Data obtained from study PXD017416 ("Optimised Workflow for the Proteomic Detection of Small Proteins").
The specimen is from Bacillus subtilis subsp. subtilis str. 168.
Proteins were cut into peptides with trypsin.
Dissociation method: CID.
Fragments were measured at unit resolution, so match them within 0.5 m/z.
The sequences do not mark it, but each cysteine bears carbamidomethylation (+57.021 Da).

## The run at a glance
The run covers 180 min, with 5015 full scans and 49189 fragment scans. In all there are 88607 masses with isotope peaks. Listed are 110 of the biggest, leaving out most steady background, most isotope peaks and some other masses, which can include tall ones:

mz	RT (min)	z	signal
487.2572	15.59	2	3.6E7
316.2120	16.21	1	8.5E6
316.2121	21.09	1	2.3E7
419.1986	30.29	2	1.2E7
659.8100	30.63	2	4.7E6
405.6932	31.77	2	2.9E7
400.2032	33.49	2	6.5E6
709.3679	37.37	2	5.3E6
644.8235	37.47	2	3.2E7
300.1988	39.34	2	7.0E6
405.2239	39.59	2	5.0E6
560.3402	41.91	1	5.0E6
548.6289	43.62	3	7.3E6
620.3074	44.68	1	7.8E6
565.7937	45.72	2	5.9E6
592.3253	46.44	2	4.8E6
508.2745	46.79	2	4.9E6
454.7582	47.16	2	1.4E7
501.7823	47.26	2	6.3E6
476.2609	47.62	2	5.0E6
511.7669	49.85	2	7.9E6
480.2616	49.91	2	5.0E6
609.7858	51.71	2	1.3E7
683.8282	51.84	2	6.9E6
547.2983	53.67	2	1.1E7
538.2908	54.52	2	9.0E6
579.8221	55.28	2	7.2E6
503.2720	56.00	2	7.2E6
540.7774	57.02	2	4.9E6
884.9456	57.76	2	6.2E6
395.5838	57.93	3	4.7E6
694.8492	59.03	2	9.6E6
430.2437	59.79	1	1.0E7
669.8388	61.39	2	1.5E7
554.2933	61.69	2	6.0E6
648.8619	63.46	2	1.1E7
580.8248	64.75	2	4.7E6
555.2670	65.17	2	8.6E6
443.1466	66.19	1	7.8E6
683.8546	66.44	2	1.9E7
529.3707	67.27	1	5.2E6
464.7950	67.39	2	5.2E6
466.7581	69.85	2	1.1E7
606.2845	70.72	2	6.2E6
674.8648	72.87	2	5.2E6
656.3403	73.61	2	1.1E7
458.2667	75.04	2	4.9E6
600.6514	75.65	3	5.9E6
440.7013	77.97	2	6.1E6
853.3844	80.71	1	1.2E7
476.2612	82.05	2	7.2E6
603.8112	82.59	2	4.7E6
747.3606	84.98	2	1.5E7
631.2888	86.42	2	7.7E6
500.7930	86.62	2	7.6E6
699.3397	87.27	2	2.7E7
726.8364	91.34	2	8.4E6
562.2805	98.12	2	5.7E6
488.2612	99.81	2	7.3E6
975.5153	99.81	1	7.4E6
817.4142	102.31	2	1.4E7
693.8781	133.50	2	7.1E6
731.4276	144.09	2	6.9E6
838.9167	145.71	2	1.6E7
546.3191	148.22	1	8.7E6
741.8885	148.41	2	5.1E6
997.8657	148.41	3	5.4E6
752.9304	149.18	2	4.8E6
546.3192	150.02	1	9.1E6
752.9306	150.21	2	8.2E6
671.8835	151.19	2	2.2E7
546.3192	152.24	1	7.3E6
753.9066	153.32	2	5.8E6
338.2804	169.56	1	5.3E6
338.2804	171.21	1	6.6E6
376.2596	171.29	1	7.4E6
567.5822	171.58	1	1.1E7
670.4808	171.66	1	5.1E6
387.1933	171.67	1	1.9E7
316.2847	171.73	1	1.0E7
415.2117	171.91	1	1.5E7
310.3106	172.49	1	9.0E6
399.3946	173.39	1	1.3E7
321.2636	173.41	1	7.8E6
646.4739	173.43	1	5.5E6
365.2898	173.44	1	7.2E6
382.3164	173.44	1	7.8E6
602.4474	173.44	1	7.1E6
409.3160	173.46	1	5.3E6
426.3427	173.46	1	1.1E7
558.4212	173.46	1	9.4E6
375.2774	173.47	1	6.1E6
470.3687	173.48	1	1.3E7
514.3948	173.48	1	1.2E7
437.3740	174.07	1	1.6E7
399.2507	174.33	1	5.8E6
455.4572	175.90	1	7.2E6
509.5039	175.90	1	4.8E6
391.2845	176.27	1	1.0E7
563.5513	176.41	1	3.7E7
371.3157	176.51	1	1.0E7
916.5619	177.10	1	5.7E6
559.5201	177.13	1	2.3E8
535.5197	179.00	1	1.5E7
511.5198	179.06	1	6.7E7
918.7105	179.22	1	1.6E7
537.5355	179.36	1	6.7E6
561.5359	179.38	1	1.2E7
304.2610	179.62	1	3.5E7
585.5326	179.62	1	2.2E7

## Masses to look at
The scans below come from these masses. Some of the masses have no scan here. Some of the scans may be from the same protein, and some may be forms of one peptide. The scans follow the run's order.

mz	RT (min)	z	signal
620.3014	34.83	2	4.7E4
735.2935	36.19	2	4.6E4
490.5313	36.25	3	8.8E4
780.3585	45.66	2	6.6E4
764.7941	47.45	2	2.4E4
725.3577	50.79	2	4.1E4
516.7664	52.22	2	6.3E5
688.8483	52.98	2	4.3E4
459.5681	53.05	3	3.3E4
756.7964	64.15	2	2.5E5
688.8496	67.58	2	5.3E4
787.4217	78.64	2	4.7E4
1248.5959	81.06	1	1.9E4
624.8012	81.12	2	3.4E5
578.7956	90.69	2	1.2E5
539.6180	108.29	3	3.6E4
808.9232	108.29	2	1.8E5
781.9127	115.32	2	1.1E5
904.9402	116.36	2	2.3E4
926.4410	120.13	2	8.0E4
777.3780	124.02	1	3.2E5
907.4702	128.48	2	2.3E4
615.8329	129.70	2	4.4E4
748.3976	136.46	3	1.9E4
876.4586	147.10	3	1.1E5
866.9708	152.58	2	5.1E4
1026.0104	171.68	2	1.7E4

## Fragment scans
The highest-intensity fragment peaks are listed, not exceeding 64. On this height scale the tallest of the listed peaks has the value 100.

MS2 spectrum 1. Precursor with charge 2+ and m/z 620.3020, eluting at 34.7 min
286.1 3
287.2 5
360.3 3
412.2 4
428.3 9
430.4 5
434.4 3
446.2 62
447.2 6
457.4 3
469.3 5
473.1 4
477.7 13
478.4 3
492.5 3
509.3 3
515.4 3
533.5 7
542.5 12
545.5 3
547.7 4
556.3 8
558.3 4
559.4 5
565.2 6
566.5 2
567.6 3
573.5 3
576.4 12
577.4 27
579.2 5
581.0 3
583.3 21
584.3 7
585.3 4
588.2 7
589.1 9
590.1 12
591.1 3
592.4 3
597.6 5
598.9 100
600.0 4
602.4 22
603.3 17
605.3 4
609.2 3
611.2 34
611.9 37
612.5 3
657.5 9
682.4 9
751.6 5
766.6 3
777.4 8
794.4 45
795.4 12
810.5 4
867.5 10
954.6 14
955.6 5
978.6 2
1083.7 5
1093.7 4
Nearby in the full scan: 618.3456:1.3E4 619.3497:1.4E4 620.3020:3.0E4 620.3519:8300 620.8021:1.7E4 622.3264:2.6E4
Peak assignments:
y4 446.2
y5 583.3
y6 682.4
y7 810.5
y8 867.5
y9 954.6
y9^2 477.7
y10 1083.7
y10^2 542.5
b4 430.4
b5 558.3
b6 657.5
b7 794.4
b9 978.6
y4-H2O 428.3
y5-H2O 565.2
b4-H2O 412.2
b7-NH3 777.4
prec-H2O^2 611.2
y4 iso1 447.2
y5 iso1 584.3
b7 iso1 795.4
y9 iso1 955.6
Top hit: [Carbamyl]-LESGQVHPSDK [90%]
Protein: tRNA-2-methylthio-N(6)-dimethylallyladenosine synthase (miaB, O31778)

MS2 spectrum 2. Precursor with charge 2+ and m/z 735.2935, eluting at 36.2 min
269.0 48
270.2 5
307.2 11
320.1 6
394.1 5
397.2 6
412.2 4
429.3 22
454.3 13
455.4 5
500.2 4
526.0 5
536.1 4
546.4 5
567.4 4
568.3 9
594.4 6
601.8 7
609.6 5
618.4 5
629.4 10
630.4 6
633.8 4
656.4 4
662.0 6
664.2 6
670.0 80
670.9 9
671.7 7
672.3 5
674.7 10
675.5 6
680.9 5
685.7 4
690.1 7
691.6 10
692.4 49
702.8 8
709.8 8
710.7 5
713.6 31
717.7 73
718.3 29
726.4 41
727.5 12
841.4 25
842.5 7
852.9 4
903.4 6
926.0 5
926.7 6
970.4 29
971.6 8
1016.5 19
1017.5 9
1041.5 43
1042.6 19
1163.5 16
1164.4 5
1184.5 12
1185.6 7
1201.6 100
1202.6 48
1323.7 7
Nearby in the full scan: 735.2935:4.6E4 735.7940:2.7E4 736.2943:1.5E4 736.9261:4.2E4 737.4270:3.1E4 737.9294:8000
Peak assignments:
y2 307.2
y3 454.3
y4 567.4
y6 841.4
y7 970.4
y8 1041.5
y9 1201.6
y10^2 670.0
b2 269.0
b3 429.3
b4 500.2
b5 629.4
b7 903.4
b8 1016.5
b9 1163.5
b10 1323.7
y9-NH3 1184.5
prec-H2O^2 726.4
y3 iso1 455.4
b5 iso1 630.4
y6 iso1 842.5
b8 iso1 1017.5
y8 iso1 1042.6
b9 iso1 1164.4
y9-NH3 iso1 1185.6
y9 iso1 1202.6
Top hit: MHCAENCIFCK [99%]
Protein: Protein hit (hit, O07513)

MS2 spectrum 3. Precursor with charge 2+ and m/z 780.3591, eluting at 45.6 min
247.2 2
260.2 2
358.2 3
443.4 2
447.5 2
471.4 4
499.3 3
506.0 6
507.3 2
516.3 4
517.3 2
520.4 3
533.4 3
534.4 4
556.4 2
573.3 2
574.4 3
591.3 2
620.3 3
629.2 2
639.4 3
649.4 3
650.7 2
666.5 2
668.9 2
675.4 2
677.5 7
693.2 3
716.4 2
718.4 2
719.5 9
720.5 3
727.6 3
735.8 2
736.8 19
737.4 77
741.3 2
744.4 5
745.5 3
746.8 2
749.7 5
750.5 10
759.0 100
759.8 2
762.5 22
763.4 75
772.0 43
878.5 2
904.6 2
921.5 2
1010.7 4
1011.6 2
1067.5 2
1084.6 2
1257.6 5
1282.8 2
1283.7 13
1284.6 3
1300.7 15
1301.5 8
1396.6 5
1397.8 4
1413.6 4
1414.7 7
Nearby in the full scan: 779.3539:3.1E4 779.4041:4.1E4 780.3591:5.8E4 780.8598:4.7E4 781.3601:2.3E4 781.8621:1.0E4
Peak assignments:
y2 260.2
y5 639.4
y8 1010.7
y8^2 506.0
y11^2 677.5
b7 921.5
b8 1084.6
b10 1300.7
b11 1413.6
b4-NH3 533.4
b10-NH3 1283.7
b11-NH3 1396.6
a6 737.4
y8 iso1 1011.6
b10-NH3 iso1 1284.6
b10 iso1 1301.5
Top hit: [Carbamyl]-YNNDTNRYSEIK [90%]
Protein: Uncharacterized protein YydD (yydD, Q45598)

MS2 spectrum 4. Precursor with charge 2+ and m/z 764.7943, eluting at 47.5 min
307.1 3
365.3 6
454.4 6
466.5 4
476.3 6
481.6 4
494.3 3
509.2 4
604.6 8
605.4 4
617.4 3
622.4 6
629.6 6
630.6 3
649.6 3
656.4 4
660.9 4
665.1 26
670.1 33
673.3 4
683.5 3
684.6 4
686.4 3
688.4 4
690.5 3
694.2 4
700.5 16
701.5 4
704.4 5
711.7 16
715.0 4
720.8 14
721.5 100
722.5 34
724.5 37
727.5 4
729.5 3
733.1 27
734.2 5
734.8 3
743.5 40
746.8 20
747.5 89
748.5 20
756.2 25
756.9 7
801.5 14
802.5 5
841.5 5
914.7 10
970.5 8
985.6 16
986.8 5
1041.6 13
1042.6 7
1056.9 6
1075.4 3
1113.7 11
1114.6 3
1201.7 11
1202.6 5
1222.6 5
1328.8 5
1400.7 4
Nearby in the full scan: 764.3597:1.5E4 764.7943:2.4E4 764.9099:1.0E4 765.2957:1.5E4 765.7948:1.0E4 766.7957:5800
Peak assignments:
y2 307.1
y3 454.4
y5 727.5
y6 841.5
y7 970.5
y8 1041.6
y9 1201.7
y10^2 670.1
b5 688.4
b8 1075.4
b9 1222.6
prec-H2O^2 756.2
y8 iso1 1042.6
y9 iso1 1202.6
Top hit: [Carbamyl]-M[Oxidation]HCAENCIFCK [40%] or something else [60%]
Protein: Protein hit (hit, O07513), if the peptide is right

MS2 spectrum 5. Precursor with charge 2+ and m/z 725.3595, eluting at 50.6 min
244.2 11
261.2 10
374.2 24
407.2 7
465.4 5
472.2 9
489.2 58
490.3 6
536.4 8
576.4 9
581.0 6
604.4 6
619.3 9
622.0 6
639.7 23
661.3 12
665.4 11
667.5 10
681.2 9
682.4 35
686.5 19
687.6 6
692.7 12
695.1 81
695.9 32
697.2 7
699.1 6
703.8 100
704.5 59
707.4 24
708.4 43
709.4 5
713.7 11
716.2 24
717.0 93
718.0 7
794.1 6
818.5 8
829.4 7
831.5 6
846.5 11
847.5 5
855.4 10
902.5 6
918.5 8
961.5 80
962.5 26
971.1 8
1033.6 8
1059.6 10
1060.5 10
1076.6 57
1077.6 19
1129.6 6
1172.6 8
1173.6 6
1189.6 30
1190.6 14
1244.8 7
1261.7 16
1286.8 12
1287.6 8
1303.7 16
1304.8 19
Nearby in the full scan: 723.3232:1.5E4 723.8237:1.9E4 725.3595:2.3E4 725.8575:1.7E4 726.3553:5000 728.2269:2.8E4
Peak assignments:
y2 261.2
y3 374.2
y4 489.2
y5 604.4
y7 831.5
b4 619.3
b6 846.5
b7 961.5
b8 1076.6
b9 1189.6
b10 1303.7
y2-NH3 244.2
y10-NH3 1261.7
b6-NH3 829.4
b9-NH3 1172.6
y4 iso1 490.3
b6 iso1 847.5
b7 iso1 962.5
b8 iso1 1077.6
b9-NH3 iso1 1173.6
b9 iso1 1190.6
Top hit: [Carbamyl]-QYQRNIDDLNK [80%] or something else [20%]
Protein: Uncharacterized protein YydD (yydD, Q45598), if the peptide is right

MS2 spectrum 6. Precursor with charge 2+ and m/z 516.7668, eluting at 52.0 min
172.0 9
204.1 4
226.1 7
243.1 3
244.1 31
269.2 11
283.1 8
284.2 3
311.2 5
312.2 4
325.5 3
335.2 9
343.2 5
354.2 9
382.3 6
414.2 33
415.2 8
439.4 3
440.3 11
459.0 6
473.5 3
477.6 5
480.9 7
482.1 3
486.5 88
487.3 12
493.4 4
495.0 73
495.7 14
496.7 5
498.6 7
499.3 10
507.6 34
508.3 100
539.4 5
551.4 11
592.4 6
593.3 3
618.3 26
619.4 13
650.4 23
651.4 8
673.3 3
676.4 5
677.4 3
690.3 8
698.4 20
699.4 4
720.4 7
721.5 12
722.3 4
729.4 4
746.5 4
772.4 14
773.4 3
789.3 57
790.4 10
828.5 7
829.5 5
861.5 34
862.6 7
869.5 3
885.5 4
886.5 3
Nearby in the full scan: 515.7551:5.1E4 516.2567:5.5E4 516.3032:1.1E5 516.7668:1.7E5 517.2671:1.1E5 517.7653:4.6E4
Peak assignments:
y2 244.1
y3 343.2
y4 414.2
y5 551.4
y6 698.4
y7 861.5
b1 172.0
b2 335.2
b3 482.1
b5 690.3
b6 789.3
y2-H2O 226.1
b5-NH3 673.3
b6-NH3 772.4
b7-NH3 869.5
prec-H2O^2 507.6
y4 iso1 415.2
y6 iso1 699.4
b6-NH3 iso1 773.4
b6 iso1 790.4
y7 iso1 862.6
Top hit: [Carbamyl]-QYFHAVPK [90%]
Protein: Protein hit (hit, O07513)

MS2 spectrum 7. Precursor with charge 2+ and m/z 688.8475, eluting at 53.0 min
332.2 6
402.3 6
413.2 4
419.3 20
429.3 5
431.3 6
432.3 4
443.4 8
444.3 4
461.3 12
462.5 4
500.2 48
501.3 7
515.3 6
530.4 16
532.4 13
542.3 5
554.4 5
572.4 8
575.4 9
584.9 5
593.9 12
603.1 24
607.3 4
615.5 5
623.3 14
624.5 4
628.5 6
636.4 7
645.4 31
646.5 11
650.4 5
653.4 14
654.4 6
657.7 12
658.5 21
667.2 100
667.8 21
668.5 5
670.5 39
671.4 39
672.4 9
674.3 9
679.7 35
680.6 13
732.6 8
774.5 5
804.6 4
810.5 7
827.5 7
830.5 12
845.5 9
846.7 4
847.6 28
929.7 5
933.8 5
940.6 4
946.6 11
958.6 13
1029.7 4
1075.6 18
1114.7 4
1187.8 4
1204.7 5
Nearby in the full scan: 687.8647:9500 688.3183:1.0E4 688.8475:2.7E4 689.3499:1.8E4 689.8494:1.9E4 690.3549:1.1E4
Peak assignments:
y3 419.3
y4 532.4
y6 732.6
y7 847.6
y8 946.6
y9 1075.6
y10 1204.7
y10^2 603.1
b4 431.3
b5 530.4
b6 645.4
b7 774.5
b8 845.5
b9 958.6
y3-NH3 402.3
y7-NH3 830.5
y8-NH3 929.7
y10-NH3 1187.8
y10-H2O^2 593.9
b4-H2O 413.2
b8-H2O 827.5
b9-H2O 940.6
prec-H2O^2 679.7
b6 iso1 646.5
b8 iso1 846.7
Top hit: TAEEVDEALTK[Carbamyl]K [85%] or something else [15%]
Protein: Bacilliredoxin BrxB (brxB, P54534)

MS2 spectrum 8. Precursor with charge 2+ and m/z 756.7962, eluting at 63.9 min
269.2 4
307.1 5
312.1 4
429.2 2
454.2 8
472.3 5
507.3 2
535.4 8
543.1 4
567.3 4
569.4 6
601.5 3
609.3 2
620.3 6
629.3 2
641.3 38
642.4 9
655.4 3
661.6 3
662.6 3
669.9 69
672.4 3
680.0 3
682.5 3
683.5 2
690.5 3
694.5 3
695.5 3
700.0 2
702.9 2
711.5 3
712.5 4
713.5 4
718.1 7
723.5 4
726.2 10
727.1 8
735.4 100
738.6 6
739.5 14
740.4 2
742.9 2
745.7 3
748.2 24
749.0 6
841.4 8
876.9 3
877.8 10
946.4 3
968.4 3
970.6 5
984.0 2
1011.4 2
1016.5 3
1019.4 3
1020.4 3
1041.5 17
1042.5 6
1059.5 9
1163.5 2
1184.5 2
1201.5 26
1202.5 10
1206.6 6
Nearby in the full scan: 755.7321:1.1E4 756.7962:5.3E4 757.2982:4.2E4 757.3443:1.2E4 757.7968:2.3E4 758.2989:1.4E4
Compared with scan 2, the neutral mass is about 43.01 Da heavier. The peaks in common include scan 2's y2, y4, y6, y7, y8, y9 and y10^2. Shifted by that mass: that scan's b2 to 312.1, b3 to 472.3, b4 to 543.1, b5 to 672.4, b7 to 946.4.
Peak assignments:
y2 307.1
y4 567.3
y6 841.4
y7 970.6
y8 1041.5
y9 1201.5
y10^2 669.9
b2 312.1
b3 472.3
b4 543.1
b5 672.4
b7 946.4
b8 1059.5
b9 1206.6
y9-NH3 1184.5
y3 or b3-H2O 454.2
y9 iso1 1202.5
Top hit: [Carbamyl]-MHCAENCIFCK [85%] or something else [15%]
Protein: Protein hit (hit, O07513)

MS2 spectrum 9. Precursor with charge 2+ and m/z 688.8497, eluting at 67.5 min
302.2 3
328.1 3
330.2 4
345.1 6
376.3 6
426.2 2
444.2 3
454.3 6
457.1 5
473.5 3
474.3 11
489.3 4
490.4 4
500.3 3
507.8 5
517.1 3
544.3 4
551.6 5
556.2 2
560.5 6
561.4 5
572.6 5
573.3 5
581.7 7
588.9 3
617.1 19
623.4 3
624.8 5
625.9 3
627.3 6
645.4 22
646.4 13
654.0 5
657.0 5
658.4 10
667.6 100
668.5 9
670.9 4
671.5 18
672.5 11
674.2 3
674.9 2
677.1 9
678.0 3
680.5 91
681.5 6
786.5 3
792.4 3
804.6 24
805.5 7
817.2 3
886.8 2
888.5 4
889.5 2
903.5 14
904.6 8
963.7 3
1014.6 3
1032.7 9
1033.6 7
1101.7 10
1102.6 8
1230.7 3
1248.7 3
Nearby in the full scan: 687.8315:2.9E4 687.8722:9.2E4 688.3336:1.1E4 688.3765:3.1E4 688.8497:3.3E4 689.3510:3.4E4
Peak assignments:
y3 376.3
y4 489.3
y5 560.5
y7 804.6
y8 903.5
y9 1032.7
y11^2 617.1
b4 474.3
b5 573.3
b8 888.5
b10 1102.6
b11 1230.7
y6-H2O 671.5
y7-H2O 786.5
y9-H2O 1014.6
y7 iso1 805.5
b8 iso1 889.5
y8 iso1 904.6
y9 iso1 1033.6
Top hit: [Carbamyl]-TAEEVDEALTKK [85%] or something else [15%]
Protein: Bacilliredoxin BrxB (brxB, P54534)

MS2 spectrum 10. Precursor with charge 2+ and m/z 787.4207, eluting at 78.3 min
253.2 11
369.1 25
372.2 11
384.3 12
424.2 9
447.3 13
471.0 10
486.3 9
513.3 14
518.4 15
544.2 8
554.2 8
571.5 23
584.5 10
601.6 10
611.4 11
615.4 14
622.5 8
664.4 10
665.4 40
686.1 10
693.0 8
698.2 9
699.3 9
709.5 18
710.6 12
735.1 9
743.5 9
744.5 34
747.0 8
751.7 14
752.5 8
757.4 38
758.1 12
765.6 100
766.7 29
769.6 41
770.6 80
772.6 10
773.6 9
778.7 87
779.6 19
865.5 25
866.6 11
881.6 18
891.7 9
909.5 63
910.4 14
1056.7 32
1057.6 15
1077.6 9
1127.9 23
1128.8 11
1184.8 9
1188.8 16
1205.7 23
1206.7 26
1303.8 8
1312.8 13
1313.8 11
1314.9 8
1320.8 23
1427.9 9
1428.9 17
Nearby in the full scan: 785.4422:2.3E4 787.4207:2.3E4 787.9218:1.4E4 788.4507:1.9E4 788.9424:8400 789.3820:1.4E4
Peak assignments:
y4 447.3
y5 518.4
y6 665.4
y8 865.5
y10 1077.6
y11 1205.7
y12 1320.8
b6 709.5
b8 909.5
b9 1056.7
b11 1184.8
b12 1312.8
b13 1427.9
y3-H2O 372.2
y12-NH3 1303.8
b8-H2O 891.7
a8 881.6
prec-H2O^2 778.7
y8 iso1 866.6
b8 iso1 910.4
b9 iso1 1057.6
b12 iso1 1313.8
Top hit: RPDQLVTVFAGQDK [99%]
Protein: Bacilliredoxin BrxB (brxB, P54534)

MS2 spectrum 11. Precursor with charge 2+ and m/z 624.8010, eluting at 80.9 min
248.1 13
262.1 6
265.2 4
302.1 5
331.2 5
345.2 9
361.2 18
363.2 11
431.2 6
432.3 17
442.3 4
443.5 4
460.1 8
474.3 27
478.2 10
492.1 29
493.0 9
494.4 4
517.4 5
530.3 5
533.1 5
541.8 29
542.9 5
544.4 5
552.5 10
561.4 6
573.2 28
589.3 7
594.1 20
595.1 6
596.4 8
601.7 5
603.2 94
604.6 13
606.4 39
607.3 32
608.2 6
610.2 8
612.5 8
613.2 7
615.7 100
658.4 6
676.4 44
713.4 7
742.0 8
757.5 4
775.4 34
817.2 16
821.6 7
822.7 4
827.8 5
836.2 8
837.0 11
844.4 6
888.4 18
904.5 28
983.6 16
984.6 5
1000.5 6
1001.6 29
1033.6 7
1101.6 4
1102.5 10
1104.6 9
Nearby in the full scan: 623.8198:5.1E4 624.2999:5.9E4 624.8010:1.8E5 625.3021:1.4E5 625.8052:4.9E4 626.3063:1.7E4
Compared with scan 9, the neutral mass is about 128.10 Da lighter. Shared peaks include scan 9's b4, b5, b8 and b10. Moved by the same mass: scan 9's y3 to 248.1 (y2 here), y4 to 361.2 (y3 here), y5 to 432.3 (y4 here), y7 to 676.4 (y6 here), y8 to 775.4 (y7 here).
Peak assignments:
y2 248.1
y3 361.2
y4 432.3
y5 561.4
y6 676.4
y7 775.4
y8 904.5
y9 1033.6
y9^2 517.4
y10 1104.6
b3 345.2
b4 474.3
b5 573.2
b7 817.2
b8 888.4
b9 1001.6
b10 1102.5
y6-H2O 658.4
y7-H2O 757.5
b9-H2O 983.6
prec-H2O^2 615.7
b9-H2O iso1 984.6
Top hit: [Carbamyl]-TAEEVDEALTK [90%]
Protein: Bacilliredoxin BrxB (brxB, P54534)

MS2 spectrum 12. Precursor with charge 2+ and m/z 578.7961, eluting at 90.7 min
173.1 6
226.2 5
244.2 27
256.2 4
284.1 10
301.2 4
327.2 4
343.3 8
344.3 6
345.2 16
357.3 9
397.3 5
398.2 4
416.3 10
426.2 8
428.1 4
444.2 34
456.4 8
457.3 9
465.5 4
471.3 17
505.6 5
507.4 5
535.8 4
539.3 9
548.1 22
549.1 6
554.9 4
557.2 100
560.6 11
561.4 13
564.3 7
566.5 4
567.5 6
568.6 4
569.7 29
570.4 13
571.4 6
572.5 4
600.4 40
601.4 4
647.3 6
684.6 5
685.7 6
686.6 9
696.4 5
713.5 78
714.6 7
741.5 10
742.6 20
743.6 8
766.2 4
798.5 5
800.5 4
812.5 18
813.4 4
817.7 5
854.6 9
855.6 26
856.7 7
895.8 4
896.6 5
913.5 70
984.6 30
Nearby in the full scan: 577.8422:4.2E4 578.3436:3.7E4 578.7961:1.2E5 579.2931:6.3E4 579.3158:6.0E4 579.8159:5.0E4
Peak assignments:
y2 244.2
y3 357.3
y4 471.3
y5 600.4
y6 713.5
y7 812.5
y9 984.6
b1 173.1
b3 345.2
b4 444.2
b5 557.2
b7 800.5
b8 913.5
y2-H2O 226.2
y6-NH3 696.4
b3-H2O 327.2
b4-H2O 426.2
b5-H2O 539.3
a4 416.3
prec-H2O^2 569.7
y5 iso1 601.4
y6 iso1 714.6
y7 iso1 813.4
Top hit: [Carbamyl]-EGDVIENLPK [90%]
Protein: tRNA-2-methylthio-N(6)-dimethylallyladenosine synthase (miaB, O31778)

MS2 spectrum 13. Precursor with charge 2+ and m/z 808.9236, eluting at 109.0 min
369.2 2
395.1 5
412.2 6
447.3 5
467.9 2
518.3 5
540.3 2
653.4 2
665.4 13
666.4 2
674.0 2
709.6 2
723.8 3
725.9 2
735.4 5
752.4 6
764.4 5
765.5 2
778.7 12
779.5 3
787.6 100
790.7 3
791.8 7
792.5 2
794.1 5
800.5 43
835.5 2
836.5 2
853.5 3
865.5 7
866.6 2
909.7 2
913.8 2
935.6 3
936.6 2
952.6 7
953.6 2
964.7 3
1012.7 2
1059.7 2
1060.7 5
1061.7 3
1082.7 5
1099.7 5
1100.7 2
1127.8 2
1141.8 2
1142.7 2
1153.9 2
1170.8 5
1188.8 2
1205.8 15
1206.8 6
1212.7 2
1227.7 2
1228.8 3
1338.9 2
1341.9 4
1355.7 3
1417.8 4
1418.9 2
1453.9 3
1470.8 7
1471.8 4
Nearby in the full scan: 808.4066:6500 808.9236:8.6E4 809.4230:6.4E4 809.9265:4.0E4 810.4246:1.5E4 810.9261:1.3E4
Compared with scan 10, the neutral mass is about 43.01 Da heavier. Shared peaks include that scan's y4, y5, y6, y8 and y11. Shifted by that mass: scan 10's b6 to 752.4, b8 to 952.6, b9 to 1099.7, b11 to 1227.7, b12 to 1355.7.
Peak assignments:
y4 447.3
y5 518.3
y6 665.4
y7 764.4
y8 865.5
y9 964.7
y11 1205.8
y13 1417.8
b3 412.2
b4 540.3
b5 653.4
b6 752.4
b7 853.5
b8 952.6
b9 1099.7
b10 1170.8
b11 1227.7
b12 1355.7
b13 1470.8
y10-H2O 1059.7
y10-NH3 1060.7
y11-NH3 1188.8
b6-NH3 735.4
b7-H2O 835.5
b8-NH3 935.6
b9-NH3 1082.7
b13-NH3 1453.9
y6 iso1 666.4
y7 iso1 765.5
y8 iso1 866.6
b8-NH3 iso1 936.6
b8 iso1 953.6
y10-NH3 iso1 1061.7
b9 iso1 1100.7
y11 iso1 1206.8
y13 iso1 1418.9
b13 iso1 1471.8
Top hit: [Carbamyl]-RPDQLVTVFAGQDK [85%] or something else [15%]
Protein: Bacilliredoxin BrxB (brxB, P54534)

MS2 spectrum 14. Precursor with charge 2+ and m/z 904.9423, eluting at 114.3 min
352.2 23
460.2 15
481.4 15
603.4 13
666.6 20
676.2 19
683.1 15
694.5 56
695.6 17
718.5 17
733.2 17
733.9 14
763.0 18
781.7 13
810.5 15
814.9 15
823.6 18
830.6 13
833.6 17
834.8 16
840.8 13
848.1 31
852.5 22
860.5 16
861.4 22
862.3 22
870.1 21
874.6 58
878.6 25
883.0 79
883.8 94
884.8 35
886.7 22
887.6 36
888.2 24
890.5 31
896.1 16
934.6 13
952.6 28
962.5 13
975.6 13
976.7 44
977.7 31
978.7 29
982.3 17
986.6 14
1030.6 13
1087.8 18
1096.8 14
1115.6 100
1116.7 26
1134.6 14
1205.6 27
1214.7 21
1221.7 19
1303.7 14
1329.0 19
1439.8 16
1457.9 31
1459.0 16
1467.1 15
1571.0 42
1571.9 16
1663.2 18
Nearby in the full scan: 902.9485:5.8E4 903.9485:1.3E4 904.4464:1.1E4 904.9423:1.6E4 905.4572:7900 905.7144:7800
Peak assignments:
y7 823.6
y8 952.6
y9 1115.6
y10 1214.7
y12 1457.9
y13 1571.0
b3 352.2
b4 481.4
b6 694.5
b8 986.6
y8-H2O 934.6
y12-H2O 1439.8
prec-H2O^2 896.1
b6 iso1 695.6
y9 iso1 1116.7
y12 iso1 1459.0
y13 iso1 1571.9
Top hit: THIENVYEFTDELAK [99%]
Protein: Protein hit (hit, O07513)

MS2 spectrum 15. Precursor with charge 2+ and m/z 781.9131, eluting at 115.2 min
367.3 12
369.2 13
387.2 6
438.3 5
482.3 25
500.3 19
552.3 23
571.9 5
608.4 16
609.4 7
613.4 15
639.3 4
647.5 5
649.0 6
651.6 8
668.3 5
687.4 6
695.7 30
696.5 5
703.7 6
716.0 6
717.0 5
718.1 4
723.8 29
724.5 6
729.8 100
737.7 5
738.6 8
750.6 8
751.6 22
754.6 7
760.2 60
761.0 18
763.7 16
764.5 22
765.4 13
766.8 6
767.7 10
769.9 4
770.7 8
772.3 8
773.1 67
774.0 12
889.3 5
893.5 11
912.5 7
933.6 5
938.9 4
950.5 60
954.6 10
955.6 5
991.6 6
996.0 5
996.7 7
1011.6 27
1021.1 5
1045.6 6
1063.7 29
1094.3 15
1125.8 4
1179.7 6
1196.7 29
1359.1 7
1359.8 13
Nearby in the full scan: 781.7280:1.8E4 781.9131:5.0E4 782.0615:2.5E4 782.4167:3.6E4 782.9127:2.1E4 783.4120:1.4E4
Peak assignments:
y3 367.3
y4 438.3
y5 552.3
y7 765.4
y8 893.5
y9 950.5
y10 1063.7
b3 387.2
b4 500.3
b5 613.4
b8 912.5
b9 1011.6
b11 1196.7
b12 1359.8
y9-NH3 933.6
y10-H2O 1045.6
b3-H2O 369.2
b4-H2O 482.3
b11-NH3 1179.7
prec-H2O^2 773.1
Top hit: [Carbamyl]-EITLLGQNVNAYGK [90%]
Protein: tRNA-2-methylthio-N(6)-dimethylallyladenosine synthase (miaB, O31778)

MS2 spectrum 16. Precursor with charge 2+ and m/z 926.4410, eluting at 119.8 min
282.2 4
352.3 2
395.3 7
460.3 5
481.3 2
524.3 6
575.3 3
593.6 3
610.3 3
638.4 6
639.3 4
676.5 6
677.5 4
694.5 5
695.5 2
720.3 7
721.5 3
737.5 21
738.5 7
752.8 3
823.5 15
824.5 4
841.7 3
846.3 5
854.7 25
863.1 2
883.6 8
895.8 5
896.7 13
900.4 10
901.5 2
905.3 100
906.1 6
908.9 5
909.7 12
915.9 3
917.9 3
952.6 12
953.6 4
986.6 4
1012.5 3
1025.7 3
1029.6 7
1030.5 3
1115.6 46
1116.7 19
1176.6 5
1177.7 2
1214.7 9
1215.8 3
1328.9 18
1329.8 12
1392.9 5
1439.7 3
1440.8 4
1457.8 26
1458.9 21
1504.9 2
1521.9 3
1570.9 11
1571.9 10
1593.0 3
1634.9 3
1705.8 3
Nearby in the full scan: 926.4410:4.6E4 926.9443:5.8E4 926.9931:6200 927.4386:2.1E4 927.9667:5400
Relative to scan 14, the neutral mass is about 43.00 Da heavier. Recurring here: that scan's y7, y8, y9, y10, y12 and y13. Moved by the same mass: that scan's b3 to 395.3, b4 to 524.3, b6 to 737.5, b8 to 1029.6.
Peak assignments:
y4 460.3
y5 575.3
y6 676.5
y7 823.5
y8 952.6
y9 1115.6
y10 1214.7
y11 1328.9
y12 1457.8
y13 1570.9
y14^2 854.7
b2 282.2
b3 395.3
b4 524.3
b5 638.4
b6 737.5
b7 900.4
b8 1029.6
b9 1176.6
b11 1392.9
b12 1521.9
b13 1634.9
b14 1705.8
y12-H2O 1439.7
y12-NH3 1440.8
b7-NH3 883.6
b8-NH3 1012.5
b6 iso1 738.5
y7 iso1 824.5
b7 iso1 901.5
y8 iso1 953.6
b8 iso1 1030.5
y9 iso1 1116.7
b9 iso1 1177.7
y10 iso1 1215.8
y11 iso1 1329.8
y12 iso1 1458.9
y13 iso1 1571.9
Top hit: [Carbamyl]-THIENVYEFTDELAK [85%] or something else [15%]
Protein: Protein hit (hit, O07513)

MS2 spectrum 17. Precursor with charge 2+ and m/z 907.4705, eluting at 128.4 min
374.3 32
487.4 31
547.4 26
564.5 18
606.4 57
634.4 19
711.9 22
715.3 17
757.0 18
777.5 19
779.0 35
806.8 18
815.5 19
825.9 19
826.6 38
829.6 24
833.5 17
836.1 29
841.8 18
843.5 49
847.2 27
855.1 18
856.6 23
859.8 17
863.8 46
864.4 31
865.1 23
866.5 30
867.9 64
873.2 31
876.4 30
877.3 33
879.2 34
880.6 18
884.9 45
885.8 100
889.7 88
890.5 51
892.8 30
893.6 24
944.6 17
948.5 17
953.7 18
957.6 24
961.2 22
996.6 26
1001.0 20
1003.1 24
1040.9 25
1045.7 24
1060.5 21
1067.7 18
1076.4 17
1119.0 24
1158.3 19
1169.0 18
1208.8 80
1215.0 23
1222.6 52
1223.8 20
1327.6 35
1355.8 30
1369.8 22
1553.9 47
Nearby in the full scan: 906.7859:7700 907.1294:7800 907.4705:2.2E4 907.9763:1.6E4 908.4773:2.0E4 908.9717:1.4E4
Peak assignments:
y3 374.3
y4 487.4
y7 843.5
y8 944.6
y9 1045.7
y10 1208.8
y11 1355.8
y13^2 779.0
b5 606.4
b11 1327.6
b13 1553.9
Top hit: [Carbamyl]-TISNFYTTNEILLNK [85%] or something else [15%]
Protein: Uncharacterized protein YydD (yydD, Q45598)

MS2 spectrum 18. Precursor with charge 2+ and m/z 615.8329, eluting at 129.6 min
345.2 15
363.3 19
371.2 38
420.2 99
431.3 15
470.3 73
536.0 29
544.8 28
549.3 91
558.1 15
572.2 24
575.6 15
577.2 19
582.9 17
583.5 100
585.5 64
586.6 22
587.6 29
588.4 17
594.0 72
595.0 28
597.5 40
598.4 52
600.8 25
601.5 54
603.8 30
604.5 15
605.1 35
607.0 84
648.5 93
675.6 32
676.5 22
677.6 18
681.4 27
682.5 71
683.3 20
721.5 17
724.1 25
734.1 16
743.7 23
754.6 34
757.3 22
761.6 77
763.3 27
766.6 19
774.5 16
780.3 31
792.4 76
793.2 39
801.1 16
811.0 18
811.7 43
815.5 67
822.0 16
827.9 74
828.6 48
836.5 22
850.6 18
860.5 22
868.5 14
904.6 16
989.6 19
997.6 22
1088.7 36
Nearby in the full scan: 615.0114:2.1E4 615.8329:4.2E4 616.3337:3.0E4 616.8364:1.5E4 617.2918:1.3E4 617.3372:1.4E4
Peak assignments:
y3 363.3
y4 420.2
y5 549.3
y6 648.5
y7 761.6
y8 860.5
y9 989.6
y10 1088.7
b3 371.2
b4 470.3
b5 583.5
b6 682.5
b7 811.7
b8 868.5
b9 997.6
b8-H2O 850.6
prec-H2O^2 607.0
b6 iso1 683.3
Top hit: [Carbamyl]-VVEVLVEGESK [90%]
Protein: tRNA-2-methylthio-N(6)-dimethylallyladenosine synthase (miaB, O31778)

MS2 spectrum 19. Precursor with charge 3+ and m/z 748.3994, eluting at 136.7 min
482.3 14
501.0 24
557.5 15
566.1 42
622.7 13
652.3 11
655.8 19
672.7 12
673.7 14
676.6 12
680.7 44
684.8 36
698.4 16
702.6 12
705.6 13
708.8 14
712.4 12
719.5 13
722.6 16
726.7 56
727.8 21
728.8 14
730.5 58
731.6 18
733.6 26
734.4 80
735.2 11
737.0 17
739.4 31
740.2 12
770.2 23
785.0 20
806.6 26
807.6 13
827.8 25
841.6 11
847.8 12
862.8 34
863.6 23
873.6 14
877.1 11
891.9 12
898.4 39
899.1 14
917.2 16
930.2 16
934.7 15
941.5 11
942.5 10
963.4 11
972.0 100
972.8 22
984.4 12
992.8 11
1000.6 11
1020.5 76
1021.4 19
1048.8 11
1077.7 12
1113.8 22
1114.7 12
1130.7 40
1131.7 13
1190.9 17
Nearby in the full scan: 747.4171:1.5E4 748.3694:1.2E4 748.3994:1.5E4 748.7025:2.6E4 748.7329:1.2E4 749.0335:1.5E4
Peak assignments:
y7 719.5
y8 806.6
y11 1130.7
y11^2 566.1
y12^2 622.7
y16^2 873.6
y17^2 930.2
b9 1000.6
b9^2 501.0
b10 1113.8
b12^2 655.8
b19^2 992.8
y8 iso1 807.6
b10 iso1 1114.7
y11 iso1 1131.7
Top hit: [Carbamyl]-GGNLLDHIHLPVQSGSSEVLK [50%] or something else [50%]
Protein: tRNA-2-methylthio-N(6)-dimethylallyladenosine synthase (miaB, O31778), if the peptide is right

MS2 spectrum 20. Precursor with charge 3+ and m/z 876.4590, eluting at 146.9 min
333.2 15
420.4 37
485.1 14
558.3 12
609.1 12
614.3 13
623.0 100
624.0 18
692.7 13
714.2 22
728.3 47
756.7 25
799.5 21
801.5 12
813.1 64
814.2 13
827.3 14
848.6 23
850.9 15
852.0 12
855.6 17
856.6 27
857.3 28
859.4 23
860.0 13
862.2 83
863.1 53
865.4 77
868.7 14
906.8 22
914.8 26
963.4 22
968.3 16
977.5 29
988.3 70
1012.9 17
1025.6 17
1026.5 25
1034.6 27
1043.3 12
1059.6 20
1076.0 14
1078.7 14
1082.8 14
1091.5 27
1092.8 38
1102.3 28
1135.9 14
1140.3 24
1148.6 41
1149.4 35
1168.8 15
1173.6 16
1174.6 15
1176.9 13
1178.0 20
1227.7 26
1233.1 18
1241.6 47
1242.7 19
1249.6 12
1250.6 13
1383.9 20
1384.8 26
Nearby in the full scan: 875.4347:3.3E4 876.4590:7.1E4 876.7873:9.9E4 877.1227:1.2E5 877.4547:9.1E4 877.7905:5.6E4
Peak assignments:
y3 333.2
y11 1173.6
y13^2 692.7
b7^2 420.4
b9^2 558.3
b10^2 623.0
b12^2 728.3
b14^2 813.1
b17^2 977.5
b19^2 1091.5
b20^2 1148.6
b21^2 1176.9
b22^2 1241.6
b13^2 or y14^2 756.7
Top hit: [Carbamyl]-IARAIRDEFEPIGLNTLNNNGEK [70%] or something else [30%]
Protein: Protein hit (hit, O07513), if the peptide is right

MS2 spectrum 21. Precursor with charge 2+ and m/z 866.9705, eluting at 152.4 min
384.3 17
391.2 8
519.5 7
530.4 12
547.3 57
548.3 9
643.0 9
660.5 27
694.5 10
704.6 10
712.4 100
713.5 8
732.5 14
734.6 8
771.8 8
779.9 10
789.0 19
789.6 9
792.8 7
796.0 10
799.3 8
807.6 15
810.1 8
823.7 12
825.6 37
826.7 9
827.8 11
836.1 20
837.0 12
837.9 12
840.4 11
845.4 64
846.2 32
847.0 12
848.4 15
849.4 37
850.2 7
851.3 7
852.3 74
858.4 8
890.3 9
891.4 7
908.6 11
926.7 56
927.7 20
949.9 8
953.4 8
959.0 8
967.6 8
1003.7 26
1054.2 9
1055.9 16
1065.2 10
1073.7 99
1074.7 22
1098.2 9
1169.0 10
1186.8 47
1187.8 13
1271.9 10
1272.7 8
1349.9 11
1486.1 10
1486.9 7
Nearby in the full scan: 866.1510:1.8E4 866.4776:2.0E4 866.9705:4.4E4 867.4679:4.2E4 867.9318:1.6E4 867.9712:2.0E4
Peak assignments:
y6 712.4
y7 825.6
y8 926.7
y9 1073.7
y10 1186.8
y11 1349.9
y12^2 732.5
y13^2 789.0
b3 384.3
b4 547.3
b5 660.5
b6 807.6
b7 908.6
y6-H2O 694.5
b4-NH3 530.4
b6-H2O 789.6
b8-H2O 1003.7
a4 519.5
prec-H2O^2 858.4
b4 iso1 548.3
y6 iso1 713.5
y7 iso1 826.7
y8 iso1 927.7
y9 iso1 1074.7
y10 iso1 1187.8
Top hit: [Carbamyl]-LLNYLFTLPTHTEK [85%] or something else [15%]
Protein: Uncharacterized protein YydD (yydD, Q45598)

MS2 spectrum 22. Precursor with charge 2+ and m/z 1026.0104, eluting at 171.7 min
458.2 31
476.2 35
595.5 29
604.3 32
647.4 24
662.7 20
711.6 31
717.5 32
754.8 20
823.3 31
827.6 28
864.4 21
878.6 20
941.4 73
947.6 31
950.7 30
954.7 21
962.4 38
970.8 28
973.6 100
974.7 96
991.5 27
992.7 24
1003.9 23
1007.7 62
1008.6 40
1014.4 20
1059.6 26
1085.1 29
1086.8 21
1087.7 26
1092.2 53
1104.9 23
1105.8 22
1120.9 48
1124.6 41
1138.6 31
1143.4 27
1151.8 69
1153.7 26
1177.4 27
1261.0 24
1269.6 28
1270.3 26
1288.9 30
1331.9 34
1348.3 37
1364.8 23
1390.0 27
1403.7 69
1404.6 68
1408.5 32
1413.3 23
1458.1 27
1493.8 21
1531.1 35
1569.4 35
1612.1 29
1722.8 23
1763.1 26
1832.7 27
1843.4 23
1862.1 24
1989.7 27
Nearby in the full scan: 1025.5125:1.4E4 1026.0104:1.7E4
Peak assignments: none
Top hit: unassigned

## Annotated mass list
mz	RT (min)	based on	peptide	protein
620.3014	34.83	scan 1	[Carbamyl]-LESGQVHPSDK	miaB
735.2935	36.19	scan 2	MHCAENCIFCK	hit
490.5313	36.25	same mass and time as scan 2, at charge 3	MHCAENCIFCK	hit
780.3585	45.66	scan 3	[Carbamyl]-YNNDTNRYSEIK	yydD
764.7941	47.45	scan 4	[Carbamyl]-M[Oxidation]HCAENCIFCK (only a guess)	hit, if the peptide is right
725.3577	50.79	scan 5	[Carbamyl]-QYQRNIDDLNK (uncertain)	yydD, if the peptide is right
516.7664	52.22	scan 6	[Carbamyl]-QYFHAVPK	hit
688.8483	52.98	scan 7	TAEEVDEALTK[Carbamyl]K	brxB
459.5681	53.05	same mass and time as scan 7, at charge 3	TAEEVDEALTK[Carbamyl]K	brxB
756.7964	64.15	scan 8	[Carbamyl]-MHCAENCIFCK	hit
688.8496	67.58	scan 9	[Carbamyl]-TAEEVDEALTKK	brxB
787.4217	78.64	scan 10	RPDQLVTVFAGQDK	brxB
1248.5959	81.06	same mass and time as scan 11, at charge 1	[Carbamyl]-TAEEVDEALTK	brxB
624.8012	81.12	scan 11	[Carbamyl]-TAEEVDEALTK	brxB
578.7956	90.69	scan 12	[Carbamyl]-EGDVIENLPK	miaB
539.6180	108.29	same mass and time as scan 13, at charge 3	[Carbamyl]-RPDQLVTVFAGQDK	brxB
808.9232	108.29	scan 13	[Carbamyl]-RPDQLVTVFAGQDK	brxB
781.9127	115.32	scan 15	[Carbamyl]-EITLLGQNVNAYGK	miaB
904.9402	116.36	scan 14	THIENVYEFTDELAK	hit
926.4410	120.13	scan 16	[Carbamyl]-THIENVYEFTDELAK	hit
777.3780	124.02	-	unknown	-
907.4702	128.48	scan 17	[Carbamyl]-TISNFYTTNEILLNK	yydD
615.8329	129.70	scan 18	[Carbamyl]-VVEVLVEGESK	miaB
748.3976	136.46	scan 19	[Carbamyl]-GGNLLDHIHLPVQSGSSEVLK (uncertain)	miaB, if the peptide is right
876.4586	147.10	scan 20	[Carbamyl]-IARAIRDEFEPIGLNTLNNNGEK (uncertain)	hit, if the peptide is right
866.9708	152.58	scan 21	[Carbamyl]-LLNYLFTLPTHTEK	yydD
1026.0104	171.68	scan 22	unknown	-

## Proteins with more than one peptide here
- Scans 1, 12, 15 and 18: 4 peptides of tRNA-2-methylthio-N(6)-dimethylallyladenosine synthase (miaB, O31778). These scans cover residues 7-17, 196-205, 259-272 and 446-456 of its 509 residues. Scan 19 may belong here too.
- Scans 2, 6, 8, 14 and 16: 3 peptides of Protein hit (hit, O07513). These scans cover residues 1-11 and 48-70 of its 145 residues. Scans 4 and 20 may belong here too.
- Scans 3, 17 and 21: 3 peptides of Uncharacterized protein YydD (yydD, Q45598). These scans cover residues 61-75, 174-187 and 243-254 of its 586 residues. Scan 5 may belong here too.
- Scans 7, 9, 10, 11 and 13: 3 peptides of Bacilliredoxin BrxB (brxB, P54534). These scans cover residues 30-41 and 72-85 of its 145 residues.